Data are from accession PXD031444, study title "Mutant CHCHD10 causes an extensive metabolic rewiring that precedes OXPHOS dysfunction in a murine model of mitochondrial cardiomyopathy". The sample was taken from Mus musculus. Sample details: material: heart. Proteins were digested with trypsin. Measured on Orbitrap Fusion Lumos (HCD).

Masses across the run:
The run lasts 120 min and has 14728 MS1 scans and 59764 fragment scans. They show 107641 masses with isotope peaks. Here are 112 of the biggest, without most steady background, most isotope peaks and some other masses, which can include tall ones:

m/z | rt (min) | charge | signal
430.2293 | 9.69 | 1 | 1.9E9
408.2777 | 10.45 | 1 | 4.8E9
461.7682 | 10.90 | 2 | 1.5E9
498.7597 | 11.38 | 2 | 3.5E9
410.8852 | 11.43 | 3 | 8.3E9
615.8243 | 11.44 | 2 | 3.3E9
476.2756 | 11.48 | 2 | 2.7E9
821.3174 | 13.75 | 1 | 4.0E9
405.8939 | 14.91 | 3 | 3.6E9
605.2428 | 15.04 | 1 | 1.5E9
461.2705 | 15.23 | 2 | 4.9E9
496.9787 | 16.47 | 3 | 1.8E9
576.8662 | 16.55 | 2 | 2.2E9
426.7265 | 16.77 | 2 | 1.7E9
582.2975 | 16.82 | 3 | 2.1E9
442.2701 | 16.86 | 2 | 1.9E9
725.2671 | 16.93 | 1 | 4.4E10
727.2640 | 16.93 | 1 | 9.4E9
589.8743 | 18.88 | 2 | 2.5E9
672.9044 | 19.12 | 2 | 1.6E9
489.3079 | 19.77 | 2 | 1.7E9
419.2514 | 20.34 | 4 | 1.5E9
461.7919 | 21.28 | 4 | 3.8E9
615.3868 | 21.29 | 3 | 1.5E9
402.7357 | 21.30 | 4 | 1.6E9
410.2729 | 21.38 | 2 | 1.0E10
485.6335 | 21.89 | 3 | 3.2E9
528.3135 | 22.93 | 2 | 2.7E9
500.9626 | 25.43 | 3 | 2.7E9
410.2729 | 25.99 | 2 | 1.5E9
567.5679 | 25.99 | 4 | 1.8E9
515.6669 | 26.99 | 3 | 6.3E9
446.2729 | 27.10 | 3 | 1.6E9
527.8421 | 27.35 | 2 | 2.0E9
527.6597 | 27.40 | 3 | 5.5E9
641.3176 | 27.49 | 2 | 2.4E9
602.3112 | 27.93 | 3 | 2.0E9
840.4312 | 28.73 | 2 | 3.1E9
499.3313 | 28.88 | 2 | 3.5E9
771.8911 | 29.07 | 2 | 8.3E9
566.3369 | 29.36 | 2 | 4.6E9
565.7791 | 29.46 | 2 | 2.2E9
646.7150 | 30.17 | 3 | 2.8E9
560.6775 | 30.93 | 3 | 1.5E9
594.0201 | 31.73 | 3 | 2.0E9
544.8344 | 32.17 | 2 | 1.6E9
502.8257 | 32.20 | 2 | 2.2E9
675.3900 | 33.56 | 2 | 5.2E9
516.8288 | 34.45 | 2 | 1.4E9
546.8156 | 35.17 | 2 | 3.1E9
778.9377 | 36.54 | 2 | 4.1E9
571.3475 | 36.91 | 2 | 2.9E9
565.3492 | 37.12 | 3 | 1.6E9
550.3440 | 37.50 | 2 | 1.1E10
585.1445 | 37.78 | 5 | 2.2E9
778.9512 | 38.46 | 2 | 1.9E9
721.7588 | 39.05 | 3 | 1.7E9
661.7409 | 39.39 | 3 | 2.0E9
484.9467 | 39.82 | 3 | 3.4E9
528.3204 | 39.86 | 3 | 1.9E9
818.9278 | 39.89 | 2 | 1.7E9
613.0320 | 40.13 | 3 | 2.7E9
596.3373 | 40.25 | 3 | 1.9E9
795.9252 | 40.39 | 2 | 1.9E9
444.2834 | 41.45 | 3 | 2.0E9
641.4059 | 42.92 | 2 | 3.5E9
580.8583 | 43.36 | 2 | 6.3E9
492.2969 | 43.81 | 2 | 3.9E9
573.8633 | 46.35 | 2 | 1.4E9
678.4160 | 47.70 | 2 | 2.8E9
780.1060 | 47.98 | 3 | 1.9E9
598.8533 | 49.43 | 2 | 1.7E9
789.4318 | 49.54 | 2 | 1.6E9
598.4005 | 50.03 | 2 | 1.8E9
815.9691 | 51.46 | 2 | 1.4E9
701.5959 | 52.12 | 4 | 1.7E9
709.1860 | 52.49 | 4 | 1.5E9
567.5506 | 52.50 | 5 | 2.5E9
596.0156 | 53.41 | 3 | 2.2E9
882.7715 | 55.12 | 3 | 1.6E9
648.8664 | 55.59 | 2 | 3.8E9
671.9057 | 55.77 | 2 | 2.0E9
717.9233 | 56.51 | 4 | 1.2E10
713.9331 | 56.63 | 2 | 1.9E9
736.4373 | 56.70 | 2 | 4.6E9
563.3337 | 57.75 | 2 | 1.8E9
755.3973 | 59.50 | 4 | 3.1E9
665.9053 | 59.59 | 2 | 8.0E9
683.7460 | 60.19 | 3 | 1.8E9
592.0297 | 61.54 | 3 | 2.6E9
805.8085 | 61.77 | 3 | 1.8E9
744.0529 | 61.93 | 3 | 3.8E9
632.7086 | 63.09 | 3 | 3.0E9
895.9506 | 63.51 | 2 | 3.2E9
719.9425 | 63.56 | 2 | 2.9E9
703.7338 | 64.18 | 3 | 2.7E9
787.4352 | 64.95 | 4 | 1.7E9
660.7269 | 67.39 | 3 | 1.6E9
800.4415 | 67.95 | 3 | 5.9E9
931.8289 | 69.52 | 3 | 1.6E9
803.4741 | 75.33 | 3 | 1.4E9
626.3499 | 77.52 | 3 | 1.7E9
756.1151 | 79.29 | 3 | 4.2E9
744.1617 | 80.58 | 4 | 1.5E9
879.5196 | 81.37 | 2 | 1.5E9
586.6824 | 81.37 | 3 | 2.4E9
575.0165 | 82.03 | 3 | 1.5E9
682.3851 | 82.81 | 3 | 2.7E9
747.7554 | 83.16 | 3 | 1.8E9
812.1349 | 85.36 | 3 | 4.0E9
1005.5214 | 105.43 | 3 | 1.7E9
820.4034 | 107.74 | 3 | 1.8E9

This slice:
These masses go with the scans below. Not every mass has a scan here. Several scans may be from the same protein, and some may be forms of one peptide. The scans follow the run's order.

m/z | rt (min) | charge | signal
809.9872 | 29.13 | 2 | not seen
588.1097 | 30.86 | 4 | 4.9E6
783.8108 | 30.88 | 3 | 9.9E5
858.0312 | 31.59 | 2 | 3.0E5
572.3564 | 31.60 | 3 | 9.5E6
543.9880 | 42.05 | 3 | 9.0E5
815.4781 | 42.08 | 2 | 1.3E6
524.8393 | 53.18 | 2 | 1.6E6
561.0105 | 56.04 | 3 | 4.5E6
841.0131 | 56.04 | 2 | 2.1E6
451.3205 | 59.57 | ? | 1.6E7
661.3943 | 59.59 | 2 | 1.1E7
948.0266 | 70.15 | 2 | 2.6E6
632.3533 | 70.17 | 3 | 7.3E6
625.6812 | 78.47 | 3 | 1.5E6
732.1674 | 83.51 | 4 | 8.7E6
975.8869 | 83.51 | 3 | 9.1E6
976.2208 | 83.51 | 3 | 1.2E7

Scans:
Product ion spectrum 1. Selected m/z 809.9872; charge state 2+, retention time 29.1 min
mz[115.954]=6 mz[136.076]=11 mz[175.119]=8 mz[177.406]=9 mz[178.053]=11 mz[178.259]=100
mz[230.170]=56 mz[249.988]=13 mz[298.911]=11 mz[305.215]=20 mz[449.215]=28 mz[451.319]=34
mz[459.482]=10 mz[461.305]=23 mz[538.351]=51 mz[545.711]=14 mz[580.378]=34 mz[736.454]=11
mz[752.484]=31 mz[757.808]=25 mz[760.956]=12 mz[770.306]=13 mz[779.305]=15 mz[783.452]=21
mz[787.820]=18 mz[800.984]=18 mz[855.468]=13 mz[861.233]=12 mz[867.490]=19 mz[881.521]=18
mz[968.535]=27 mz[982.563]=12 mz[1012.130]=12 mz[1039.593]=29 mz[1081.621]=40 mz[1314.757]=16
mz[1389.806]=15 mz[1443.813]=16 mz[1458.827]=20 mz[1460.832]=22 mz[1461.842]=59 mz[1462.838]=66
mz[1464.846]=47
Shortlist:
- FK[TMTpro]GTETISK[TMTpro] (99%)
Fragment assignments:
| m/z | ion |
|---|---|
| 305.215 | tag ion |
| 451.319 | y1 |
| 538.351 | y2 |
| 580.378 | b2 |
| 736.454 | y8++ |
| 752.484 | y4 |
| 800.984 | precursor-H2O++ |
| 867.490 | b5 |
| 881.521 | y5 |
| 968.535 | b6 |
| 982.563 | y6 |
| 1039.593 | y7 |
| 1081.621 | b7 |

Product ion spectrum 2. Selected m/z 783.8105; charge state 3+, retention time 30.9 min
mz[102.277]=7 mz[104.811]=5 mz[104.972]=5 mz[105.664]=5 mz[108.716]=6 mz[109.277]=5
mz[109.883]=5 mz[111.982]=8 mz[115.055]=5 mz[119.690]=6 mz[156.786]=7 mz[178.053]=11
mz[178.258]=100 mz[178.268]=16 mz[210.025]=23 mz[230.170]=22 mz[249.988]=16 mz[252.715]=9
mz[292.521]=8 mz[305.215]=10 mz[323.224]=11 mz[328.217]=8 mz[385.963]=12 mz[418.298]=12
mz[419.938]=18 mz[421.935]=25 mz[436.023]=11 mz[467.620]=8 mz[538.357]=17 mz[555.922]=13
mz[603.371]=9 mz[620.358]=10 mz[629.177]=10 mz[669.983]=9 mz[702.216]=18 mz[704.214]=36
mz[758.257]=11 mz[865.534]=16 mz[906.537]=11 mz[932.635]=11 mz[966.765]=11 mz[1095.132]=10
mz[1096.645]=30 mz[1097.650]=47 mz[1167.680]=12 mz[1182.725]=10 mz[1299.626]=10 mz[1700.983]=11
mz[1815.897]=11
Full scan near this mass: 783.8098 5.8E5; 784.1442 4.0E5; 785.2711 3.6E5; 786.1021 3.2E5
Shortlist:
- [TMTpro]-LSDDK[TMTpro]PK[TMTpro]DSK[TMTpro] (90%)
Fragment assignments:
| m/z | ion |
|---|---|
| 305.215 | tag ion |
| 418.298 | b1 |
| 538.357 | y2 |
| 620.358 | b3 |
| 865.534 | y7++ |
| 906.537 | b8++ |
| 1167.680 | b5 |
| 1182.725 | y5 |

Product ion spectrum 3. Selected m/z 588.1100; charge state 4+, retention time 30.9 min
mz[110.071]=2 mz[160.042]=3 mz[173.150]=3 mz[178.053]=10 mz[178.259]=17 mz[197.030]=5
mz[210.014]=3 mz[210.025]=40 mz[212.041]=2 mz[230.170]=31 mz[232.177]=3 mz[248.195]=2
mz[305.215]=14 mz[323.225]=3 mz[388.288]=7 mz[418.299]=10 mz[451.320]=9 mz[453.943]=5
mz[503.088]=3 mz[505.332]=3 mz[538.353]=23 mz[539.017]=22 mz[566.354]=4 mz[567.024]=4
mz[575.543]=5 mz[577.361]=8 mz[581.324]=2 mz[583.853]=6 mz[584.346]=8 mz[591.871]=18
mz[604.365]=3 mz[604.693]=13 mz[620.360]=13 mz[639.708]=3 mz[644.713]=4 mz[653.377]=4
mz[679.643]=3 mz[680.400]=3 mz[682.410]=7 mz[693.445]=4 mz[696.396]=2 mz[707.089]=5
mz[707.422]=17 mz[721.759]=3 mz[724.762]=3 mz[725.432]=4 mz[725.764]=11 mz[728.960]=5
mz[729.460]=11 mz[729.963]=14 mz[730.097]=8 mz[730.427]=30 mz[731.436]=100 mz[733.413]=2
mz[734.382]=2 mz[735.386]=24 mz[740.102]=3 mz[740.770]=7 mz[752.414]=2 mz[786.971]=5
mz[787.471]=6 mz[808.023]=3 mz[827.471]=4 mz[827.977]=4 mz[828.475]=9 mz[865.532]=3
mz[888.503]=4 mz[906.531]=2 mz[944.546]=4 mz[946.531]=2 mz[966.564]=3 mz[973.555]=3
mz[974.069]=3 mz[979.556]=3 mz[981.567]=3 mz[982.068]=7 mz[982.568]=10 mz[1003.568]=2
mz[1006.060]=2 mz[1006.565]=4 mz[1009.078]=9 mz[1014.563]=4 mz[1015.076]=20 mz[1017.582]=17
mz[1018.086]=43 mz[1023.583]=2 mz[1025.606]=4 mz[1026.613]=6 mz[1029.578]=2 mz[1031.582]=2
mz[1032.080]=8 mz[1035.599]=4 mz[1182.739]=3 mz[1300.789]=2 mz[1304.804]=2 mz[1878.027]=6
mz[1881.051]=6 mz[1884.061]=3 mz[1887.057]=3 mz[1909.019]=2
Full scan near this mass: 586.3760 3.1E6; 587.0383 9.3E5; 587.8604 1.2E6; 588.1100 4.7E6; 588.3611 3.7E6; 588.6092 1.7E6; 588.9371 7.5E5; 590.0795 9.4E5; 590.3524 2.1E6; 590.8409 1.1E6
Same neutral mass as scan 2, in a different charge state and at about the same time. Shared peaks include scan 2's b1, b3, b8++, y2, y5 and y7++.
Shortlist:
- [TMTpro]-LSDDK[TMTpro]PK[TMTpro]DSK[TMTpro] (99%)
Fragment assignments:
| m/z | ion |
|---|---|
| 305.215 | tag ion |
| 418.299 | b1 |
| 451.320 | y1 |
| 505.332 | b2 |
| 538.353 | y2 |
| 539.017 | y6+++ |
| 566.354 | b7+++ |
| 577.361 | y7+++ |
| 583.853 | precursor-NH3++++ |
| 584.346 | b5++ |
| 591.871 | y5++ |
| 604.693 | b8+++ |
| 620.360 | b3 |
| 644.713 | y9+++ |
| 653.377 | y3 |
| 735.386 | b4 |
| 808.023 | y6++ |
| 865.532 | y7++ |
| 906.531 | b8++ |
| 966.564 | y9++ |
| 1182.739 | y5 |

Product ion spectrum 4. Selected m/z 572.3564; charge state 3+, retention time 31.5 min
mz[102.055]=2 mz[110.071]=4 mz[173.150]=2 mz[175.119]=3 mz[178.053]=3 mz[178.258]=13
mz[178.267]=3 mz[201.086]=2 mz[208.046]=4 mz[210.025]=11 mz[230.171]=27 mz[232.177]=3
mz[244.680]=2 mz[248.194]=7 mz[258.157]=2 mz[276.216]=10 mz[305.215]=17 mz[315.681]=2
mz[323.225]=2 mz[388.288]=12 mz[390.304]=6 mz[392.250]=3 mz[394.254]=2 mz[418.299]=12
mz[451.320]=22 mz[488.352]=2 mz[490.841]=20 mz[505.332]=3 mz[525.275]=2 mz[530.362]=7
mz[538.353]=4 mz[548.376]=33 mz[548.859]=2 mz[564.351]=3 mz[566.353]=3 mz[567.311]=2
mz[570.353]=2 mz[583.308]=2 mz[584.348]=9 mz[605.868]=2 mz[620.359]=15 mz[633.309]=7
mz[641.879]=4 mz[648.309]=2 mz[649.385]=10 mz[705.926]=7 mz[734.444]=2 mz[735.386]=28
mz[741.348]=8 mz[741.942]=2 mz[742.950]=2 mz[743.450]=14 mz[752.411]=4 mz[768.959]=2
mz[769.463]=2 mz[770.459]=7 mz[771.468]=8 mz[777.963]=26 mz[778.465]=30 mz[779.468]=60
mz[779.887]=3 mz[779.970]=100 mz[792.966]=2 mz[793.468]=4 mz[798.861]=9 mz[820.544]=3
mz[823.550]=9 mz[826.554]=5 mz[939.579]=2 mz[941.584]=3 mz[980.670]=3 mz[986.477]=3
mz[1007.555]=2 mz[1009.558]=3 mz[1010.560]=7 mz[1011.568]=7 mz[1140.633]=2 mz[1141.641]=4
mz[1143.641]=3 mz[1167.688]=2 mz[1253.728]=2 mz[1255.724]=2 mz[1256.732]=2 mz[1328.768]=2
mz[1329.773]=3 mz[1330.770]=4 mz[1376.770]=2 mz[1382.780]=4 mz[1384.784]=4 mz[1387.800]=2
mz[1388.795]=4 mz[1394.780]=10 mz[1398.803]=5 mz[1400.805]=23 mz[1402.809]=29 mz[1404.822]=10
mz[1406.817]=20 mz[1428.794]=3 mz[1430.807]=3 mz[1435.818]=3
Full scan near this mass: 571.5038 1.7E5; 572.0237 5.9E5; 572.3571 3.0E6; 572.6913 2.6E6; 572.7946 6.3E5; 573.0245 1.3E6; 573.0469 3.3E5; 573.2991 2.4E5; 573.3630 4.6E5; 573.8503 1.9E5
Relative to scan 2, this peptide measures about 634.36 Da lighter. Shared peaks include that scan's b1, b3 and b5. Moved by the same mass: that scan's y5 to 548.376 (y2 here).
Shortlist:
- [TMTpro]-LSDDK[TMTpro]PK[TMTpro] (99%)
Fragment assignments:
| m/z | ion |
|---|---|
| 305.215 | tag ion |
| 390.304 | a1 |
| 418.299 | b1 |
| 451.320 | y1 |
| 490.841 | y3++ |
| 505.332 | b2 |
| 530.362 | y2-H2O |
| 548.376 | y2 |
| 566.353 | precursor-H2O+++ |
| 584.348 | b5++ |
| 605.868 | y5++ |
| 620.359 | b3 |
| 649.385 | y6++ |
| 735.386 | b4 |
| 980.670 | y3 |
| 1167.688 | b5 |

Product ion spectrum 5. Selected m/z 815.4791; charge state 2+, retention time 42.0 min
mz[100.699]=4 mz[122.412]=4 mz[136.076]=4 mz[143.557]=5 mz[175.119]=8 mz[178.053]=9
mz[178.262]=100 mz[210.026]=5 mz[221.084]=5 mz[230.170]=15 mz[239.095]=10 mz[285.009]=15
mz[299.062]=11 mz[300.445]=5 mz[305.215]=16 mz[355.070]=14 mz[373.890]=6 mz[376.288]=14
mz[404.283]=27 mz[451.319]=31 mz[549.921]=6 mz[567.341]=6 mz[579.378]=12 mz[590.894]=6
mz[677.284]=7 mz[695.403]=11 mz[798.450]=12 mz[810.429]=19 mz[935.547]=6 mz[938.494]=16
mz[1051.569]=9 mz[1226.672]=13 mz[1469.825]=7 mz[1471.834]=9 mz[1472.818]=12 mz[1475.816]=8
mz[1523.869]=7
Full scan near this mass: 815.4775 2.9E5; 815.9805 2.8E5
Shortlist:
- [TMTpro]-VYQDQLQK[TMTpro] (99%)
Fragment assignments:
| m/z | ion |
|---|---|
| 136.076 | imm. Y |
| 305.215 | tag ion |
| 376.288 | a1 |
| 404.283 | b1 |
| 451.319 | y1 |
| 567.341 | b2 |
| 579.378 | y2 |
| 695.403 | b3 |
| 810.429 | b4 |
| 935.547 | y5 |
| 938.494 | b5 |
| 1051.569 | b6 |
| 1226.672 | y7 |

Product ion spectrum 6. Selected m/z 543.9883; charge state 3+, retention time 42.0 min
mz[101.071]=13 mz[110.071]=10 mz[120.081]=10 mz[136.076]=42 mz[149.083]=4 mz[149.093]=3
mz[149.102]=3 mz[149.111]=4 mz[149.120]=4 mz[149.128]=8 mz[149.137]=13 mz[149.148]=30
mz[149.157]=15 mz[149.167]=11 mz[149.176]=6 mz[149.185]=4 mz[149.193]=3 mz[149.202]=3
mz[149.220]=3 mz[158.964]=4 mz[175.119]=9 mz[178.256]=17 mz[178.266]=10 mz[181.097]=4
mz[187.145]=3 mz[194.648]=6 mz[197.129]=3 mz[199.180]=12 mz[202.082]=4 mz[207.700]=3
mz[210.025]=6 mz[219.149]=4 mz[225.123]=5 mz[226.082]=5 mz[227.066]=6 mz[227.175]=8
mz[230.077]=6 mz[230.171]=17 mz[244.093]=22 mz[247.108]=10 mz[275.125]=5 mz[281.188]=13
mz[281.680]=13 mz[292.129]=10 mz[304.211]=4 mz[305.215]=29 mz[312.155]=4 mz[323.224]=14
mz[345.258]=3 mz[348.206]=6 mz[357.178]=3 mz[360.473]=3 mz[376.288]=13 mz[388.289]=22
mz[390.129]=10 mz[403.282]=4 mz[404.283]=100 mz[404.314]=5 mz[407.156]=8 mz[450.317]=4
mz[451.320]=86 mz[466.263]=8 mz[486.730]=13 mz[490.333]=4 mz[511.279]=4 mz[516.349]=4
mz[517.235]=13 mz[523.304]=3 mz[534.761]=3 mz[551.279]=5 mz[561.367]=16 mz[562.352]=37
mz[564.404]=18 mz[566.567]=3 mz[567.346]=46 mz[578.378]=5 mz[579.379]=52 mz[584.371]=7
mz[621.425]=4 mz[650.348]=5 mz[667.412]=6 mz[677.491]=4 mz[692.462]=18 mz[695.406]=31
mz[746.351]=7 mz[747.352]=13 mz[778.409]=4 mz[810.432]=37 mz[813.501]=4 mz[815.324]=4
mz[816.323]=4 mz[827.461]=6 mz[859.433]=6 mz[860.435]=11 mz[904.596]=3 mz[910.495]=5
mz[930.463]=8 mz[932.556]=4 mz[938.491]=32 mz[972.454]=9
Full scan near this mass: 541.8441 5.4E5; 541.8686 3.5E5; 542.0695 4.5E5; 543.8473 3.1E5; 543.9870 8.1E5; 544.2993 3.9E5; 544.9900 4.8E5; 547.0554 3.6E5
The same neutral mass as scan 5, in a different charge state and at about the same time. Recurring here: scan 5's b1, b2, b3, b4, b5, y1 and y2.
Shortlist:
- [TMTpro]-VYQDQLQK[TMTpro] (99%)
Fragment assignments:
| m/z | ion |
|---|---|
| 101.071 | imm. Q |
| 136.076 | imm. Y |
| 244.093 | int(QD) |
| 281.680 | y2-NH3++ |
| 292.129 | int(YQ) |
| 305.215 | tag ion |
| 357.178 | int(DQL) |
| 376.288 | a1 |
| 404.283 | b1 |
| 407.156 | int(YQD) |
| 451.320 | y1 |
| 523.304 | y6-H2O++ |
| 561.367 | y2-H2O |
| 562.352 | y2-NH3 |
| 567.346 | b2 |
| 579.379 | y2 |
| 667.412 | a3 |
| 692.462 | y3 |
| 695.406 | b3 |
| 810.432 | b4 |
| 910.495 | a5 |
| 938.491 | b5 |

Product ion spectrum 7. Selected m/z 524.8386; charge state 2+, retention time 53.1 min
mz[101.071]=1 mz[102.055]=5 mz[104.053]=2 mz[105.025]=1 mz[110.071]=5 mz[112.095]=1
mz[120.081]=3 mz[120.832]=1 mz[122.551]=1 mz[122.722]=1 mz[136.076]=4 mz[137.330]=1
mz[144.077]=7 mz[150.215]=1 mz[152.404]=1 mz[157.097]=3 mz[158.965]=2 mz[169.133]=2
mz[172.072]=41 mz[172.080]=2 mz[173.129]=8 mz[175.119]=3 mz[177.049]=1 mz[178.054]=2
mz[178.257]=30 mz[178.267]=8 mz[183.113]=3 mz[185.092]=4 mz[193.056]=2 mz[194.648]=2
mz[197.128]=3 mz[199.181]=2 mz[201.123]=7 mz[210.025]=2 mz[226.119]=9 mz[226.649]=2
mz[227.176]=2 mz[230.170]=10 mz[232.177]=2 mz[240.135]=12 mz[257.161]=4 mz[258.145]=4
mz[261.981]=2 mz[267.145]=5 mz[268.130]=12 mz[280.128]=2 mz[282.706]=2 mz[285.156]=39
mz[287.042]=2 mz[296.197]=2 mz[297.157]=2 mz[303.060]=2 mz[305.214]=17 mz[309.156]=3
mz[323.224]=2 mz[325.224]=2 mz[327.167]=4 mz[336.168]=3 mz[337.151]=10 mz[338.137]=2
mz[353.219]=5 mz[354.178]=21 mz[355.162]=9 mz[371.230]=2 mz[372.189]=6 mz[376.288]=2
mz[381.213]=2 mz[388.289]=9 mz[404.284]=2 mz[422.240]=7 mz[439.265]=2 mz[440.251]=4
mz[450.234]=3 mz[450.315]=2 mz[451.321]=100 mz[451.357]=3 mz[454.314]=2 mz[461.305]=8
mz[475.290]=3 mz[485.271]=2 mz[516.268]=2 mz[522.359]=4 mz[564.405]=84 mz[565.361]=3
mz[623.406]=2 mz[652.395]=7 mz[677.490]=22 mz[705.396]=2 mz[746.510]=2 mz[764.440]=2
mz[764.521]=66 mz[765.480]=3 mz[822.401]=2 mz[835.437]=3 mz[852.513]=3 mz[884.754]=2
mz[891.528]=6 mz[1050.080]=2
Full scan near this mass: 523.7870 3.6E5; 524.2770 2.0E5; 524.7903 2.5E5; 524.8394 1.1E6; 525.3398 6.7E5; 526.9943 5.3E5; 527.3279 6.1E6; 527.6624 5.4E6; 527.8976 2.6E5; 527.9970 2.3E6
Shortlist:
- NGLSLLK[TMTpro] (95%)
Fragment assignments:
| m/z | ion |
|---|---|
| 144.077 | a2 |
| 172.072 | b2 |
| 173.129 | int(LS-CO) |
| 183.113 | int(LS-H2O) |
| 199.181 | int(LL-CO) |
| 201.123 | int(LS) |
| 227.176 | int(LL) |
| 240.135 | int(GLS-H2O) |
| 257.161 | a3 |
| 258.145 | int(GLS) |
| 267.145 | b3-H2O |
| 268.130 | b3-NH3 |
| 285.156 | b3 |
| 305.214 | tag ion |
| 354.178 | b4-H2O |
| 355.162 | b4-NH3 |
| 371.230 | int(GLSL) |
| 372.189 | b4 |
| 451.321 | y1 |
| 485.271 | b5 |
| 564.405 | y2 |
| 677.490 | y3 |
| 746.510 | y4-H2O |
| 764.521 | y4 |

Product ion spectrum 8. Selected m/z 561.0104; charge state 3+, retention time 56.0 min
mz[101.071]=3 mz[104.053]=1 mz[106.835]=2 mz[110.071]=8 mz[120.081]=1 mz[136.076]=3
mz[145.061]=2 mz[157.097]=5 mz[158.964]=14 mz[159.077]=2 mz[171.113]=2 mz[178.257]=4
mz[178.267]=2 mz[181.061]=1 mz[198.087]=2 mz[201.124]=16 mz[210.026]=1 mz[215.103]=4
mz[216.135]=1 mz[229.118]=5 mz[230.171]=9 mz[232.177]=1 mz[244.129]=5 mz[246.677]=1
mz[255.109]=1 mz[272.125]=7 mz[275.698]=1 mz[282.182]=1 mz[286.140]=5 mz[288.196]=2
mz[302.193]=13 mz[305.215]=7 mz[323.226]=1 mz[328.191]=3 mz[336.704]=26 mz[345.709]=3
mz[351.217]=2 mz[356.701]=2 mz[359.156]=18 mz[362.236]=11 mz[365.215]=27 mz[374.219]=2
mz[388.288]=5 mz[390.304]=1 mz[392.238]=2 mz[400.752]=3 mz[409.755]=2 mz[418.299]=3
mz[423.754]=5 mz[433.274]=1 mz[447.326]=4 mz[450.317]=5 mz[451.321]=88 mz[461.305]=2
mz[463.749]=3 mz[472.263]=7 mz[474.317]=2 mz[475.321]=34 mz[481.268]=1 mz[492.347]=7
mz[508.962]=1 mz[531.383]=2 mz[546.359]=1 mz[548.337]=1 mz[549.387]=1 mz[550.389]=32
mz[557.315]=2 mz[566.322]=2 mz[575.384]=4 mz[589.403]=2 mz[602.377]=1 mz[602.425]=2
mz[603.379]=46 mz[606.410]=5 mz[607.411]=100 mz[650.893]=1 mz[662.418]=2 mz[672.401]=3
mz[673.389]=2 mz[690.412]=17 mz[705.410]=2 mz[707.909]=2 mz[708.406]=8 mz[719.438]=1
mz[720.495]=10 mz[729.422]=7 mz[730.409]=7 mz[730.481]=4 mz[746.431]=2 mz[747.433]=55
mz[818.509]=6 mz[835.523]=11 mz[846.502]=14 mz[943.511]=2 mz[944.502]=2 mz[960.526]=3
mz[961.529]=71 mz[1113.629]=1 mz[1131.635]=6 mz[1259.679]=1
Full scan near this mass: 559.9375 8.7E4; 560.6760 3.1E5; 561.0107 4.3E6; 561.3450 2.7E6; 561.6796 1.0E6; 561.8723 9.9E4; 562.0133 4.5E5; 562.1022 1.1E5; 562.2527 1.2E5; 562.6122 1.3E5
Shortlist:
- [TMTpro]-GLQSGVDIGVK[TMTpro] (99%)
Fragment assignments:
| m/z | ion |
|---|---|
| 101.071 | imm. Q |
| 145.061 | int(SG) |
| 157.097 | int(GV) |
| 171.113 | int(IG) |
| 201.124 | int(DI-CO) |
| 215.103 | int(VD) |
| 229.118 | int(DI) |
| 244.129 | int(SGV) |
| 272.125 | int(GVD) |
| 275.698 | y2++ |
| 286.140 | int(DIG) |
| 305.215 | tag ion |
| 359.156 | int(SGVD) |
| 362.236 | b1 |
| 409.755 | y5-NH3++ |
| 447.326 | a2 |
| 451.321 | y1 |
| 475.321 | b2 |
| 550.389 | y2 |
| 575.384 | a3 |
| 589.403 | y3-H2O |
| 603.379 | b3 |
| 607.411 | y3 |
| 662.418 | a4 |
| 672.401 | b4-H2O |
| 673.389 | b4-NH3 |
| 690.412 | b4 |
| 719.438 | a5 |
| 720.495 | y4 |
| 729.422 | b5-H2O |
| 730.409 | b5-NH3 |
| 747.433 | b5 |
| 818.509 | a6 |
| 835.523 | y5 |
| 846.502 | b6 |
| 943.511 | b7-H2O |
| 944.502 | b7-NH3 |
| 961.529 | b7 |
| 1113.629 | b9-H2O |
| 1131.635 | b9 |

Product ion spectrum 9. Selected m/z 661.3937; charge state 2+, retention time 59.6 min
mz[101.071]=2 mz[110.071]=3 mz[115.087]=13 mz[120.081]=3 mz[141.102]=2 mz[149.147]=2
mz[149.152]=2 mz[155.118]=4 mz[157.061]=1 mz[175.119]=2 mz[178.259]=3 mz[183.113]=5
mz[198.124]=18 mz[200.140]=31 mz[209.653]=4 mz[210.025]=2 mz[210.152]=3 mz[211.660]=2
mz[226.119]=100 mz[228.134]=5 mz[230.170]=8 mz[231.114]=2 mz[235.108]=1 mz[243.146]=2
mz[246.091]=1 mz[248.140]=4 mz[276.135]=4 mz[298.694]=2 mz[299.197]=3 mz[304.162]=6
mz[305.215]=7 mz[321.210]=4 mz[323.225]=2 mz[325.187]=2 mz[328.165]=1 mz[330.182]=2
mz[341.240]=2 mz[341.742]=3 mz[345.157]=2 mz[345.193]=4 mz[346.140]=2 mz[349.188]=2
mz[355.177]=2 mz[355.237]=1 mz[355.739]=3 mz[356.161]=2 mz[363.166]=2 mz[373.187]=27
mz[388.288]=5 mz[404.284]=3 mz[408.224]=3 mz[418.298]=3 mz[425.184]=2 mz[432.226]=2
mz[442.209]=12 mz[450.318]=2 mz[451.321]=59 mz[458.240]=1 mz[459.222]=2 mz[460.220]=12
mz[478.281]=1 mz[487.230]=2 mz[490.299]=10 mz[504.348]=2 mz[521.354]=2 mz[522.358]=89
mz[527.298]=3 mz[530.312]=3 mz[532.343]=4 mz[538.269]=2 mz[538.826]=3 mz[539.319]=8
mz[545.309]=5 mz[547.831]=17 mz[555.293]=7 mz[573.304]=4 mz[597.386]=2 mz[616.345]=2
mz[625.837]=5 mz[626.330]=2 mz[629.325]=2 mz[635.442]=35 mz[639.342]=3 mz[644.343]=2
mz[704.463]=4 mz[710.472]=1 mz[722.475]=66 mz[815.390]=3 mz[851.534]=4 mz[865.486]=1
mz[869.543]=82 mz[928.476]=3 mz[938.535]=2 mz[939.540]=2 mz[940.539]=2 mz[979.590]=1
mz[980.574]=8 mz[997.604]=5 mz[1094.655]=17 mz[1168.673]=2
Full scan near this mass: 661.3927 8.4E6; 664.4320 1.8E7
Shortlist:
- NIPQFSLAK[TMTpro] (99%)
Fragment assignments:
| m/z | ion |
|---|---|
| 101.071 | imm. Q |
| 120.081 | imm. F |
| 198.124 | int(PQ-CO) |
| 200.140 | a2 |
| 226.119 | int(PQ) |
| 228.134 | b2 |
| 235.108 | int(FS) |
| 248.140 | int(QF-CO) |
| 276.135 | int(QF) |
| 305.215 | tag ion |
| 325.187 | b3 |
| 345.157 | int(QFS-H2O) |
| 363.166 | int(QFS) |
| 373.187 | int(PQF) |
| 451.321 | y1 |
| 460.220 | int(PQFS) |
| 490.299 | y6-H2O++ |
| 504.348 | y2-H2O |
| 522.358 | y2 |
| 538.826 | y7-H2O++ |
| 539.319 | y7-NH3++ |
| 547.831 | y7++ |
| 573.304 | int(PQFSL) |
| 635.442 | y3 |
| 644.343 | int(PQFSLA) |
| 704.463 | y4-H2O |
| 722.475 | y4 |
| 851.534 | y5-H2O |
| 869.543 | y5 |
| 979.590 | y6-H2O |
| 980.574 | y6-NH3 |
| 997.604 | y6 |
| 1094.655 | y7 |

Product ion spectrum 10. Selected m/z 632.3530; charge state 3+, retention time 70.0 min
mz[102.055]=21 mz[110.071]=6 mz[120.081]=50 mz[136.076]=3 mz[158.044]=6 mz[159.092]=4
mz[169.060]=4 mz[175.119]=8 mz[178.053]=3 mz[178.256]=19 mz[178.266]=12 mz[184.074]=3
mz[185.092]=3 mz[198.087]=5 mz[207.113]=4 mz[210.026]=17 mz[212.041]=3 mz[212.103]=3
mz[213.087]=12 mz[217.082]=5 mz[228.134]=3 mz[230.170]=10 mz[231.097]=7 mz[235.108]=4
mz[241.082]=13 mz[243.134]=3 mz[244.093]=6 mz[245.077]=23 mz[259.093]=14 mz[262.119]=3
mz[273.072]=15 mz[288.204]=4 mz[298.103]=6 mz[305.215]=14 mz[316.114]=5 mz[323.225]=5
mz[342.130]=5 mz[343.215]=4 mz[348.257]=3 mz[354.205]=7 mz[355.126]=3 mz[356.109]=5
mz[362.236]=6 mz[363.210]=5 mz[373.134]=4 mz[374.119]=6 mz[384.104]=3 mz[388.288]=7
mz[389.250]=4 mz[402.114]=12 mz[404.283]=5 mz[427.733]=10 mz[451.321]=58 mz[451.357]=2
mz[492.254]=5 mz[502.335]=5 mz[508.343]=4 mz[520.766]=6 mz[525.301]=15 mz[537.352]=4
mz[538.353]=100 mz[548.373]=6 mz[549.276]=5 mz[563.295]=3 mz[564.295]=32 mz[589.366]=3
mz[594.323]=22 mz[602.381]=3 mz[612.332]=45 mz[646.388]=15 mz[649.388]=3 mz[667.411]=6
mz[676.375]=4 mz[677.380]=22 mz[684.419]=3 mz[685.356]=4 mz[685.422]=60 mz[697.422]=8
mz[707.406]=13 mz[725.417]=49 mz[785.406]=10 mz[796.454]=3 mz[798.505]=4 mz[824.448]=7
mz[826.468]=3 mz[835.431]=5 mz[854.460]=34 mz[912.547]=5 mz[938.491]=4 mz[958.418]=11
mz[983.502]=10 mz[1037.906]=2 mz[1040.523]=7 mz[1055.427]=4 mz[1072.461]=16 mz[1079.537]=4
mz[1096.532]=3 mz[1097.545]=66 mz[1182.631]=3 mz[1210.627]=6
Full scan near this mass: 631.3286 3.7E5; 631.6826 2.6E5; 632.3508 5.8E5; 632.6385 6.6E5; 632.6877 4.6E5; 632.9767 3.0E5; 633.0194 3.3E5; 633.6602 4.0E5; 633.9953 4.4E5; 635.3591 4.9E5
Shortlist:
- [TMTpro]-GYSIEEGGLFSK[TMTpro] (99%)
Fragment assignments:
| m/z | ion |
|---|---|
| 102.055 | imm. E |
| 120.081 | imm. F |
| 136.076 | imm. Y |
| 207.113 | int(FS-CO) |
| 228.134 | int(GGL) |
| 231.097 | int(EE-CO) |
| 235.108 | int(FS) |
| 241.082 | int(EE-H2O) |
| 243.134 | int(IE) |
| 244.093 | int(EGG) |
| 259.093 | int(EE) |
| 298.103 | int(EEG-H2O) |
| 305.215 | tag ion |
| 316.114 | int(EEG) |
| 343.215 | y3++ |
| 362.236 | b1 |
| 373.134 | int(EEGG) |
| 451.321 | y1 |
| 525.301 | b2 |
| 538.353 | y2 |
| 594.323 | b3-H2O |
| 612.332 | b3 |
| 667.411 | y3-H2O |
| 685.422 | y3 |
| 697.422 | a4 |
| 707.406 | b4-H2O |
| 725.417 | b4 |
| 798.505 | y4 |
| 826.468 | a5 |
| 854.460 | b5 |
| 912.547 | y6 |
| 983.502 | b6 |
| 1040.523 | b7 |
| 1079.537 | b8-H2O |
| 1097.545 | b8 |
| 1182.631 | a9 |
| 1210.627 | b9 |

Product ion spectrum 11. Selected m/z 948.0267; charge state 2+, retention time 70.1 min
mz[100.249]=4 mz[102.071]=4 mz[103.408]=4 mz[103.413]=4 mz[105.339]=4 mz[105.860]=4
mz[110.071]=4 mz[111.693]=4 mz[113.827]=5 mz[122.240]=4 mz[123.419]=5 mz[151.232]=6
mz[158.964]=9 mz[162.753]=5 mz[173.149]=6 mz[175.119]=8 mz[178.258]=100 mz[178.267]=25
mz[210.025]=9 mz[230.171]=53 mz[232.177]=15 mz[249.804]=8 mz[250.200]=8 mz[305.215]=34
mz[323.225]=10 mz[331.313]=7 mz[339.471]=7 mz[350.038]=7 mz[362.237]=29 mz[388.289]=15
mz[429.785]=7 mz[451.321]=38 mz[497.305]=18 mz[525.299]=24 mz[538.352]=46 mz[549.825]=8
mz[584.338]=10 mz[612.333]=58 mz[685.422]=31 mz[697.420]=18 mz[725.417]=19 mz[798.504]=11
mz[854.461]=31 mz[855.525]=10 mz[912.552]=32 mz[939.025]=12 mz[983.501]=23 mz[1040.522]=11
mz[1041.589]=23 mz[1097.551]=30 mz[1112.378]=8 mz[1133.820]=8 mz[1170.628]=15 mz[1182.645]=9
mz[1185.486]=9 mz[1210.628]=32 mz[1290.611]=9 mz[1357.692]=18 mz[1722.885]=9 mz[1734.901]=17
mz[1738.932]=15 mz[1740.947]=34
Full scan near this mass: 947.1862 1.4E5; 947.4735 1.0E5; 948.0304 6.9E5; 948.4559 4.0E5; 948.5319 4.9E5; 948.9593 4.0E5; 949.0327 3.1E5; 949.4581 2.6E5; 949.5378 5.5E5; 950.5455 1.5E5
The same neutral mass as scan 10, in a different charge state and at about the same time. The peaks in common include that scan's b7, b8, b9, y1, y2, y3, y4 and y6.
Shortlist:
- [TMTpro]-GYSIEEGGLFSK[TMTpro] (99%)
Fragment assignments:
| m/z | ion |
|---|---|
| 305.215 | tag ion |
| 362.237 | b1 |
| 451.321 | y1 |
| 497.305 | a2 |
| 525.299 | b2 |
| 538.352 | y2 |
| 584.338 | a3 |
| 612.333 | b3 |
| 685.422 | y3 |
| 697.420 | a4 |
| 725.417 | b4 |
| 798.504 | y4 |
| 854.461 | b5 |
| 855.525 | y5 |
| 912.552 | y6 |
| 939.025 | precursor-H2O++ |
| 983.501 | b6 |
| 1040.522 | b7 |
| 1041.589 | y7 |
| 1097.551 | b8 |
| 1170.628 | y8 |
| 1210.628 | b9 |
| 1357.692 | b10 |

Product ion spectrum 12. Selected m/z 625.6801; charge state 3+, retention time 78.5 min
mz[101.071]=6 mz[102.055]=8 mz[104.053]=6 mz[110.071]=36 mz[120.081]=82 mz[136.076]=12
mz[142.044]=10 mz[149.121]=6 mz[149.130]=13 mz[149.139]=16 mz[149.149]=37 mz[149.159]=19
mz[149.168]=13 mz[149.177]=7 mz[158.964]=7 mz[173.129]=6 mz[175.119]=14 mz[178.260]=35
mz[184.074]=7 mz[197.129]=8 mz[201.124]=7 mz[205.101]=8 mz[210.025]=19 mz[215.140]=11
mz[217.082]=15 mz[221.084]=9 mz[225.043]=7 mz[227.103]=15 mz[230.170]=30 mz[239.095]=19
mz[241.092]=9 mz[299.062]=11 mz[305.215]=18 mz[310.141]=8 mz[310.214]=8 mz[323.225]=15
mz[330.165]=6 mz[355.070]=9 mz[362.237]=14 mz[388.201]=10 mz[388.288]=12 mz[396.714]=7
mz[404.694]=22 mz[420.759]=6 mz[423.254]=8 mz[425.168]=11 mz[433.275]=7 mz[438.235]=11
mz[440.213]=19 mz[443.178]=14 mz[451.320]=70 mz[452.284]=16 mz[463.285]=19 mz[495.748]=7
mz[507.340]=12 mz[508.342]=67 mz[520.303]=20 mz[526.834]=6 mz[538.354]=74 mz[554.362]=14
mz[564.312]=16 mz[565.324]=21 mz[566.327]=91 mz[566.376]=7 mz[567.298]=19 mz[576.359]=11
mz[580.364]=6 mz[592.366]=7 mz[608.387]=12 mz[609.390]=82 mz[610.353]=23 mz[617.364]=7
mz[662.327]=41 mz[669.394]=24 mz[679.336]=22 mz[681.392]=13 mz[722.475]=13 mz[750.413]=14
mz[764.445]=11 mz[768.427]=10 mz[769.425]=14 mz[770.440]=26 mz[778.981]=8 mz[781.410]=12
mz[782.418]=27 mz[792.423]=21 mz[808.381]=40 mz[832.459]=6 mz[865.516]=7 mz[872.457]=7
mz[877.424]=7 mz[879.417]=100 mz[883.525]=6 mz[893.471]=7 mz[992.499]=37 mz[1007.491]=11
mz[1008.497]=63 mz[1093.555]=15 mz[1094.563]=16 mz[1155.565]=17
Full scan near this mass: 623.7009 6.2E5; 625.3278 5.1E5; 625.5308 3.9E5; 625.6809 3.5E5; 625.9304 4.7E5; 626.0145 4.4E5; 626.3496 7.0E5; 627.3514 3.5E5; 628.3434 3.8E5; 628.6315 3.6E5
Shortlist:
- [TMTpro]-GW[Oxidation]DEALLTMSK[TMTpro] (90%)
Fragment assignments:
| m/z | ion |
|---|---|
| 102.055 | imm. E |
| 104.053 | imm. M |
| 305.215 | tag ion |
| 362.237 | b1 |
| 451.320 | y1 |
| 538.354 | y2 |
| 564.312 | b2 |
| 669.394 | y3 |
| 679.336 | b3 |
| 770.440 | y4 |
| 808.381 | b4 |
| 865.516 | y5-H2O |
| 879.417 | b5 |
| 883.525 | y5 |
| 992.499 | b6 |

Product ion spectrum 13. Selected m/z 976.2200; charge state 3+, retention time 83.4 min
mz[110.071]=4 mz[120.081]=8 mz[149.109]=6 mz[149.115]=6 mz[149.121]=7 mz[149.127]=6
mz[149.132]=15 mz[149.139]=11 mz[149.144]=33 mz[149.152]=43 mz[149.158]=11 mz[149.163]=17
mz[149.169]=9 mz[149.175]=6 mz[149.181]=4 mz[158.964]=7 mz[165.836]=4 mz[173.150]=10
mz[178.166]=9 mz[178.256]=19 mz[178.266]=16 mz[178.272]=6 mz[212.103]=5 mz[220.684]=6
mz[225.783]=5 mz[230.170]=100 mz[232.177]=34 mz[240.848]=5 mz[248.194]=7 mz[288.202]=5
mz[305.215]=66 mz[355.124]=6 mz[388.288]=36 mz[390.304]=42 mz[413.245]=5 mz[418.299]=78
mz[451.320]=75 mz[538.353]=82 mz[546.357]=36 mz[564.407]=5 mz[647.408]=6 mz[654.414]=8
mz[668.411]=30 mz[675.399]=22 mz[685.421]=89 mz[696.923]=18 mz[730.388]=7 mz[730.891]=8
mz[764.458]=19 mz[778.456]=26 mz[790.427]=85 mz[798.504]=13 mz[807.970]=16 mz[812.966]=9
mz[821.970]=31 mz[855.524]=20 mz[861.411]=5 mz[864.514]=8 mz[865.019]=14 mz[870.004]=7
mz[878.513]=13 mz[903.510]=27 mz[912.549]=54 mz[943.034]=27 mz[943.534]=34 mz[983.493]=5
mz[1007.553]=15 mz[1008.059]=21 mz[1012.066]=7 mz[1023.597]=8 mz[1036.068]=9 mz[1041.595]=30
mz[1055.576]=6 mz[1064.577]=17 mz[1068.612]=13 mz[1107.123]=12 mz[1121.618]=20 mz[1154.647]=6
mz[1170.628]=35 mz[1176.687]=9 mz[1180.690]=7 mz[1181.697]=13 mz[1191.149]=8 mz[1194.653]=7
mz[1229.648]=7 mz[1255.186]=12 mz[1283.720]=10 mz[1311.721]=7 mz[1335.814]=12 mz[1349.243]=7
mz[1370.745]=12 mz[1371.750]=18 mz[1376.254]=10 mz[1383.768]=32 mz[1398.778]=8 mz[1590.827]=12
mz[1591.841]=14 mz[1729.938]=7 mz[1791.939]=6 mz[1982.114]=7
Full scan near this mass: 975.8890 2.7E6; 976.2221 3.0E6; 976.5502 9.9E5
Shortlist:
- [TMTpro]-LQEDLK[TMTpro]GYSIEEGGLFSK[TMTpro] selected as M+1 (99%)
Fragment assignments:
| m/z | ion |
|---|---|
| 120.081 | imm. F |
| 305.215 | tag ion |
| 390.304 | a1 |
| 418.299 | b1 |
| 451.320 | y1 |
| 538.353 | y2 |
| 546.357 | b2 |
| 647.408 | a3 |
| 668.411 | b6++ |
| 675.399 | b3 |
| 685.421 | y3 |
| 696.923 | b7++ |
| 778.456 | b8++ |
| 790.427 | b4 |
| 798.504 | y4 |
| 812.966 | b9-H2O++ |
| 821.970 | b9++ |
| 855.524 | y5 |
| 870.004 | b10-NH3++ |
| 878.513 | b10++ |
| 903.510 | b5 |
| 912.549 | y6 |
| 943.034 | b11++ |
| 943.534 | b11++ isotope |
| 1007.553 | b12++ |
| 1008.059 | b12++ isotope |
| 1012.066 | y13++ |
| 1036.068 | b13++ |
| 1041.595 | y7 |
| 1055.576 | b14-H2O++ |
| 1064.577 | b14++ |
| 1068.612 | y14++ |
| 1170.628 | y8 |
| 1194.653 | b16++ |
| 1229.648 | b17-NH3++ |
| 1283.720 | y9 |
| 1335.814 | b6 |
| 1370.745 | y10 |
| 1371.750 | y10 isotope |
| 1590.827 | y12 |
| 1591.841 | y12 isotope |

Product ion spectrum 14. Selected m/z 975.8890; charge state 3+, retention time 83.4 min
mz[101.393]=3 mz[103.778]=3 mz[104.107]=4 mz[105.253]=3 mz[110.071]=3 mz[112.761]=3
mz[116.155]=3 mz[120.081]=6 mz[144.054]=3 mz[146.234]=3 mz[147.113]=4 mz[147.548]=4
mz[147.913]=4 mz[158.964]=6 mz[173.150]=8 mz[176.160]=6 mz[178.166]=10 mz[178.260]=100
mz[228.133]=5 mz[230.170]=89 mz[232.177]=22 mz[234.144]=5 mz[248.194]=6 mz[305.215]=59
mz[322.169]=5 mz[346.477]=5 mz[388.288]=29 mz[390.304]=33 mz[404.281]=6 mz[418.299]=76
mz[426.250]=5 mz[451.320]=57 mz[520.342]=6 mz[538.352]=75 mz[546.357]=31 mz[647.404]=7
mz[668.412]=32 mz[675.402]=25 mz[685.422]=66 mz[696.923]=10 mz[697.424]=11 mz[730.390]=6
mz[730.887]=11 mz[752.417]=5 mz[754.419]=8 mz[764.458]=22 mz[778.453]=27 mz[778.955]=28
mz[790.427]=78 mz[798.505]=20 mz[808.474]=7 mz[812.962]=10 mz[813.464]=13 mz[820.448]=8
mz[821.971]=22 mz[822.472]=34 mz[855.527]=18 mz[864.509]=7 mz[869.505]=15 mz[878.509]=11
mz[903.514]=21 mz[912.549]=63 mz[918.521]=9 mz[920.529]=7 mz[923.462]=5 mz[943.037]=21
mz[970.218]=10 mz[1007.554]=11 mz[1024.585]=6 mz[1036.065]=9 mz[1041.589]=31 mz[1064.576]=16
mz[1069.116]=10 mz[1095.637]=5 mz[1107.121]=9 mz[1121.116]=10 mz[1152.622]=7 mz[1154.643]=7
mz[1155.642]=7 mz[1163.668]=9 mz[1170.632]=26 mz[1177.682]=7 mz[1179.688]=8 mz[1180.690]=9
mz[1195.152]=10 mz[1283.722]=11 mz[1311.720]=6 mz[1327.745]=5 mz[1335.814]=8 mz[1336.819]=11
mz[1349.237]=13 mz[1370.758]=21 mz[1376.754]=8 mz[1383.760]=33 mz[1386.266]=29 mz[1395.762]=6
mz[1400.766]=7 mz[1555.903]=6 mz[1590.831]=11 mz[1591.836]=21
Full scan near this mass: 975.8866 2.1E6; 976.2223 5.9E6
Compared with scan 11, this peptide measures about 1030.61 Da heavier. Shared peaks include that scan's y1, y2, y3, y4, y5, y6, y7 and y8. Moved by the same mass: that scan's b2 to 1555.903 (b8 here).
Shortlist:
- [TMTpro]-LQEDLK[TMTpro]GYSIEEGGLFSK[TMTpro] (99%)
Fragment assignments:
| m/z | ion |
|---|---|
| 120.081 | imm. F |
| 228.133 | int(GGL) |
| 305.215 | tag ion |
| 390.304 | a1 |
| 418.299 | b1 |
| 451.320 | y1 |
| 520.342 | y2-H2O |
| 538.352 | y2 |
| 546.357 | b2 |
| 647.404 | a3 |
| 668.412 | b6++ |
| 675.402 | b3 |
| 685.422 | y3 |
| 696.923 | b7++ |
| 697.424 | b7++ isotope |
| 778.453 | b8++ |
| 778.955 | b8++ isotope |
| 790.427 | b4 |
| 798.505 | y4 |
| 812.962 | b9-H2O++ |
| 813.464 | b9-NH3++ |
| 821.971 | b9++ |
| 822.472 | b9++ isotope |
| 855.527 | y5 |
| 869.505 | b10-H2O++ |
| 878.509 | b10++ |
| 903.514 | b5 |
| 912.549 | y6 |
| 943.037 | b11++ |
| 970.218 | precursor-NH3+++ |
| 1007.554 | b12++ |
| 1036.065 | b13++ |
| 1041.589 | y7 |
| 1064.576 | b14++ |
| 1121.116 | b15++ |
| 1152.622 | y8-H2O |
| 1170.632 | y8 |
| 1283.722 | y9 |
| 1335.814 | b6 |
| 1336.819 | b6 isotope |
| 1370.758 | y10 |
| 1555.903 | b8 |
| 1590.831 | y12 |
| 1591.836 | y12 isotope |

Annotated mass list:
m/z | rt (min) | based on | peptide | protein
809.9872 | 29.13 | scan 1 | FK[TMTpro]GTETISK[TMTpro] | Fkbp3
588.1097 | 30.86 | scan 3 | [TMTpro]-LSDDK[TMTpro]PK[TMTpro]DSK[TMTpro] | Fkbp3
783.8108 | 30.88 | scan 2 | [TMTpro]-LSDDK[TMTpro]PK[TMTpro]DSK[TMTpro] | Fkbp3
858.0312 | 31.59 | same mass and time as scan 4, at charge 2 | [TMTpro]-LSDDK[TMTpro]PK[TMTpro] | Fkbp3
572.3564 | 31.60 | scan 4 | [TMTpro]-LSDDK[TMTpro]PK[TMTpro] | Fkbp3
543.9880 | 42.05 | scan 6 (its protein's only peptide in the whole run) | [TMTpro]-VYQDQLQK[TMTpro] | Tor1b (rests on one peptide)
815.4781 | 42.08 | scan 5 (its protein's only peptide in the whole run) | [TMTpro]-VYQDQLQK[TMTpro] | Tor1b (rests on one peptide)
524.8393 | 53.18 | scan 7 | NGLSLLK[TMTpro] | Yars2
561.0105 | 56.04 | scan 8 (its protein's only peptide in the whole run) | [TMTpro]-GLQSGVDIGVK[TMTpro] | Cnn2 (rests on one peptide)
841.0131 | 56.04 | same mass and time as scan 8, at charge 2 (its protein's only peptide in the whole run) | [TMTpro]-GLQSGVDIGVK[TMTpro] | Cnn2 (rests on one peptide)
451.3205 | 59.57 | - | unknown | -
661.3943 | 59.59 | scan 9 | NIPQFSLAK[TMTpro] | Afg1l
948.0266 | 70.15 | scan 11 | [TMTpro]-GYSIEEGGLFSK[TMTpro] | Afg1l
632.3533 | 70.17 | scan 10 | [TMTpro]-GYSIEEGGLFSK[TMTpro] | Afg1l
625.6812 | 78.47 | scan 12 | [TMTpro]-GW[Oxidation]DEALLTMSK[TMTpro] | Fkbp3
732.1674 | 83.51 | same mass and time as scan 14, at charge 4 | [TMTpro]-LQEDLK[TMTpro]GYSIEEGGLFSK[TMTpro] | Afg1l
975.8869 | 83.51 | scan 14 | [TMTpro]-LQEDLK[TMTpro]GYSIEEGGLFSK[TMTpro] | Afg1l
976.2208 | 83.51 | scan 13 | [TMTpro]-LQEDLK[TMTpro]GYSIEEGGLFSK[TMTpro] selected as M+1 | Afg1l

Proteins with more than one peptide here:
- Scans 1, 2, 3, 4 and 12: 4 peptides of Peptidyl-prolyl cis-trans isomerase FKBP3 (Fkbp3, Q62446). These scans cover residues 72-80, 90-99 and 174-184 of its 224 residues.
- Scans 9, 10, 11, 13 and 14: 3 peptides of AFG1-like ATPase (Afg1l, Q3V384). These scans cover residues 104-121 and 375-383 of its 480 residues.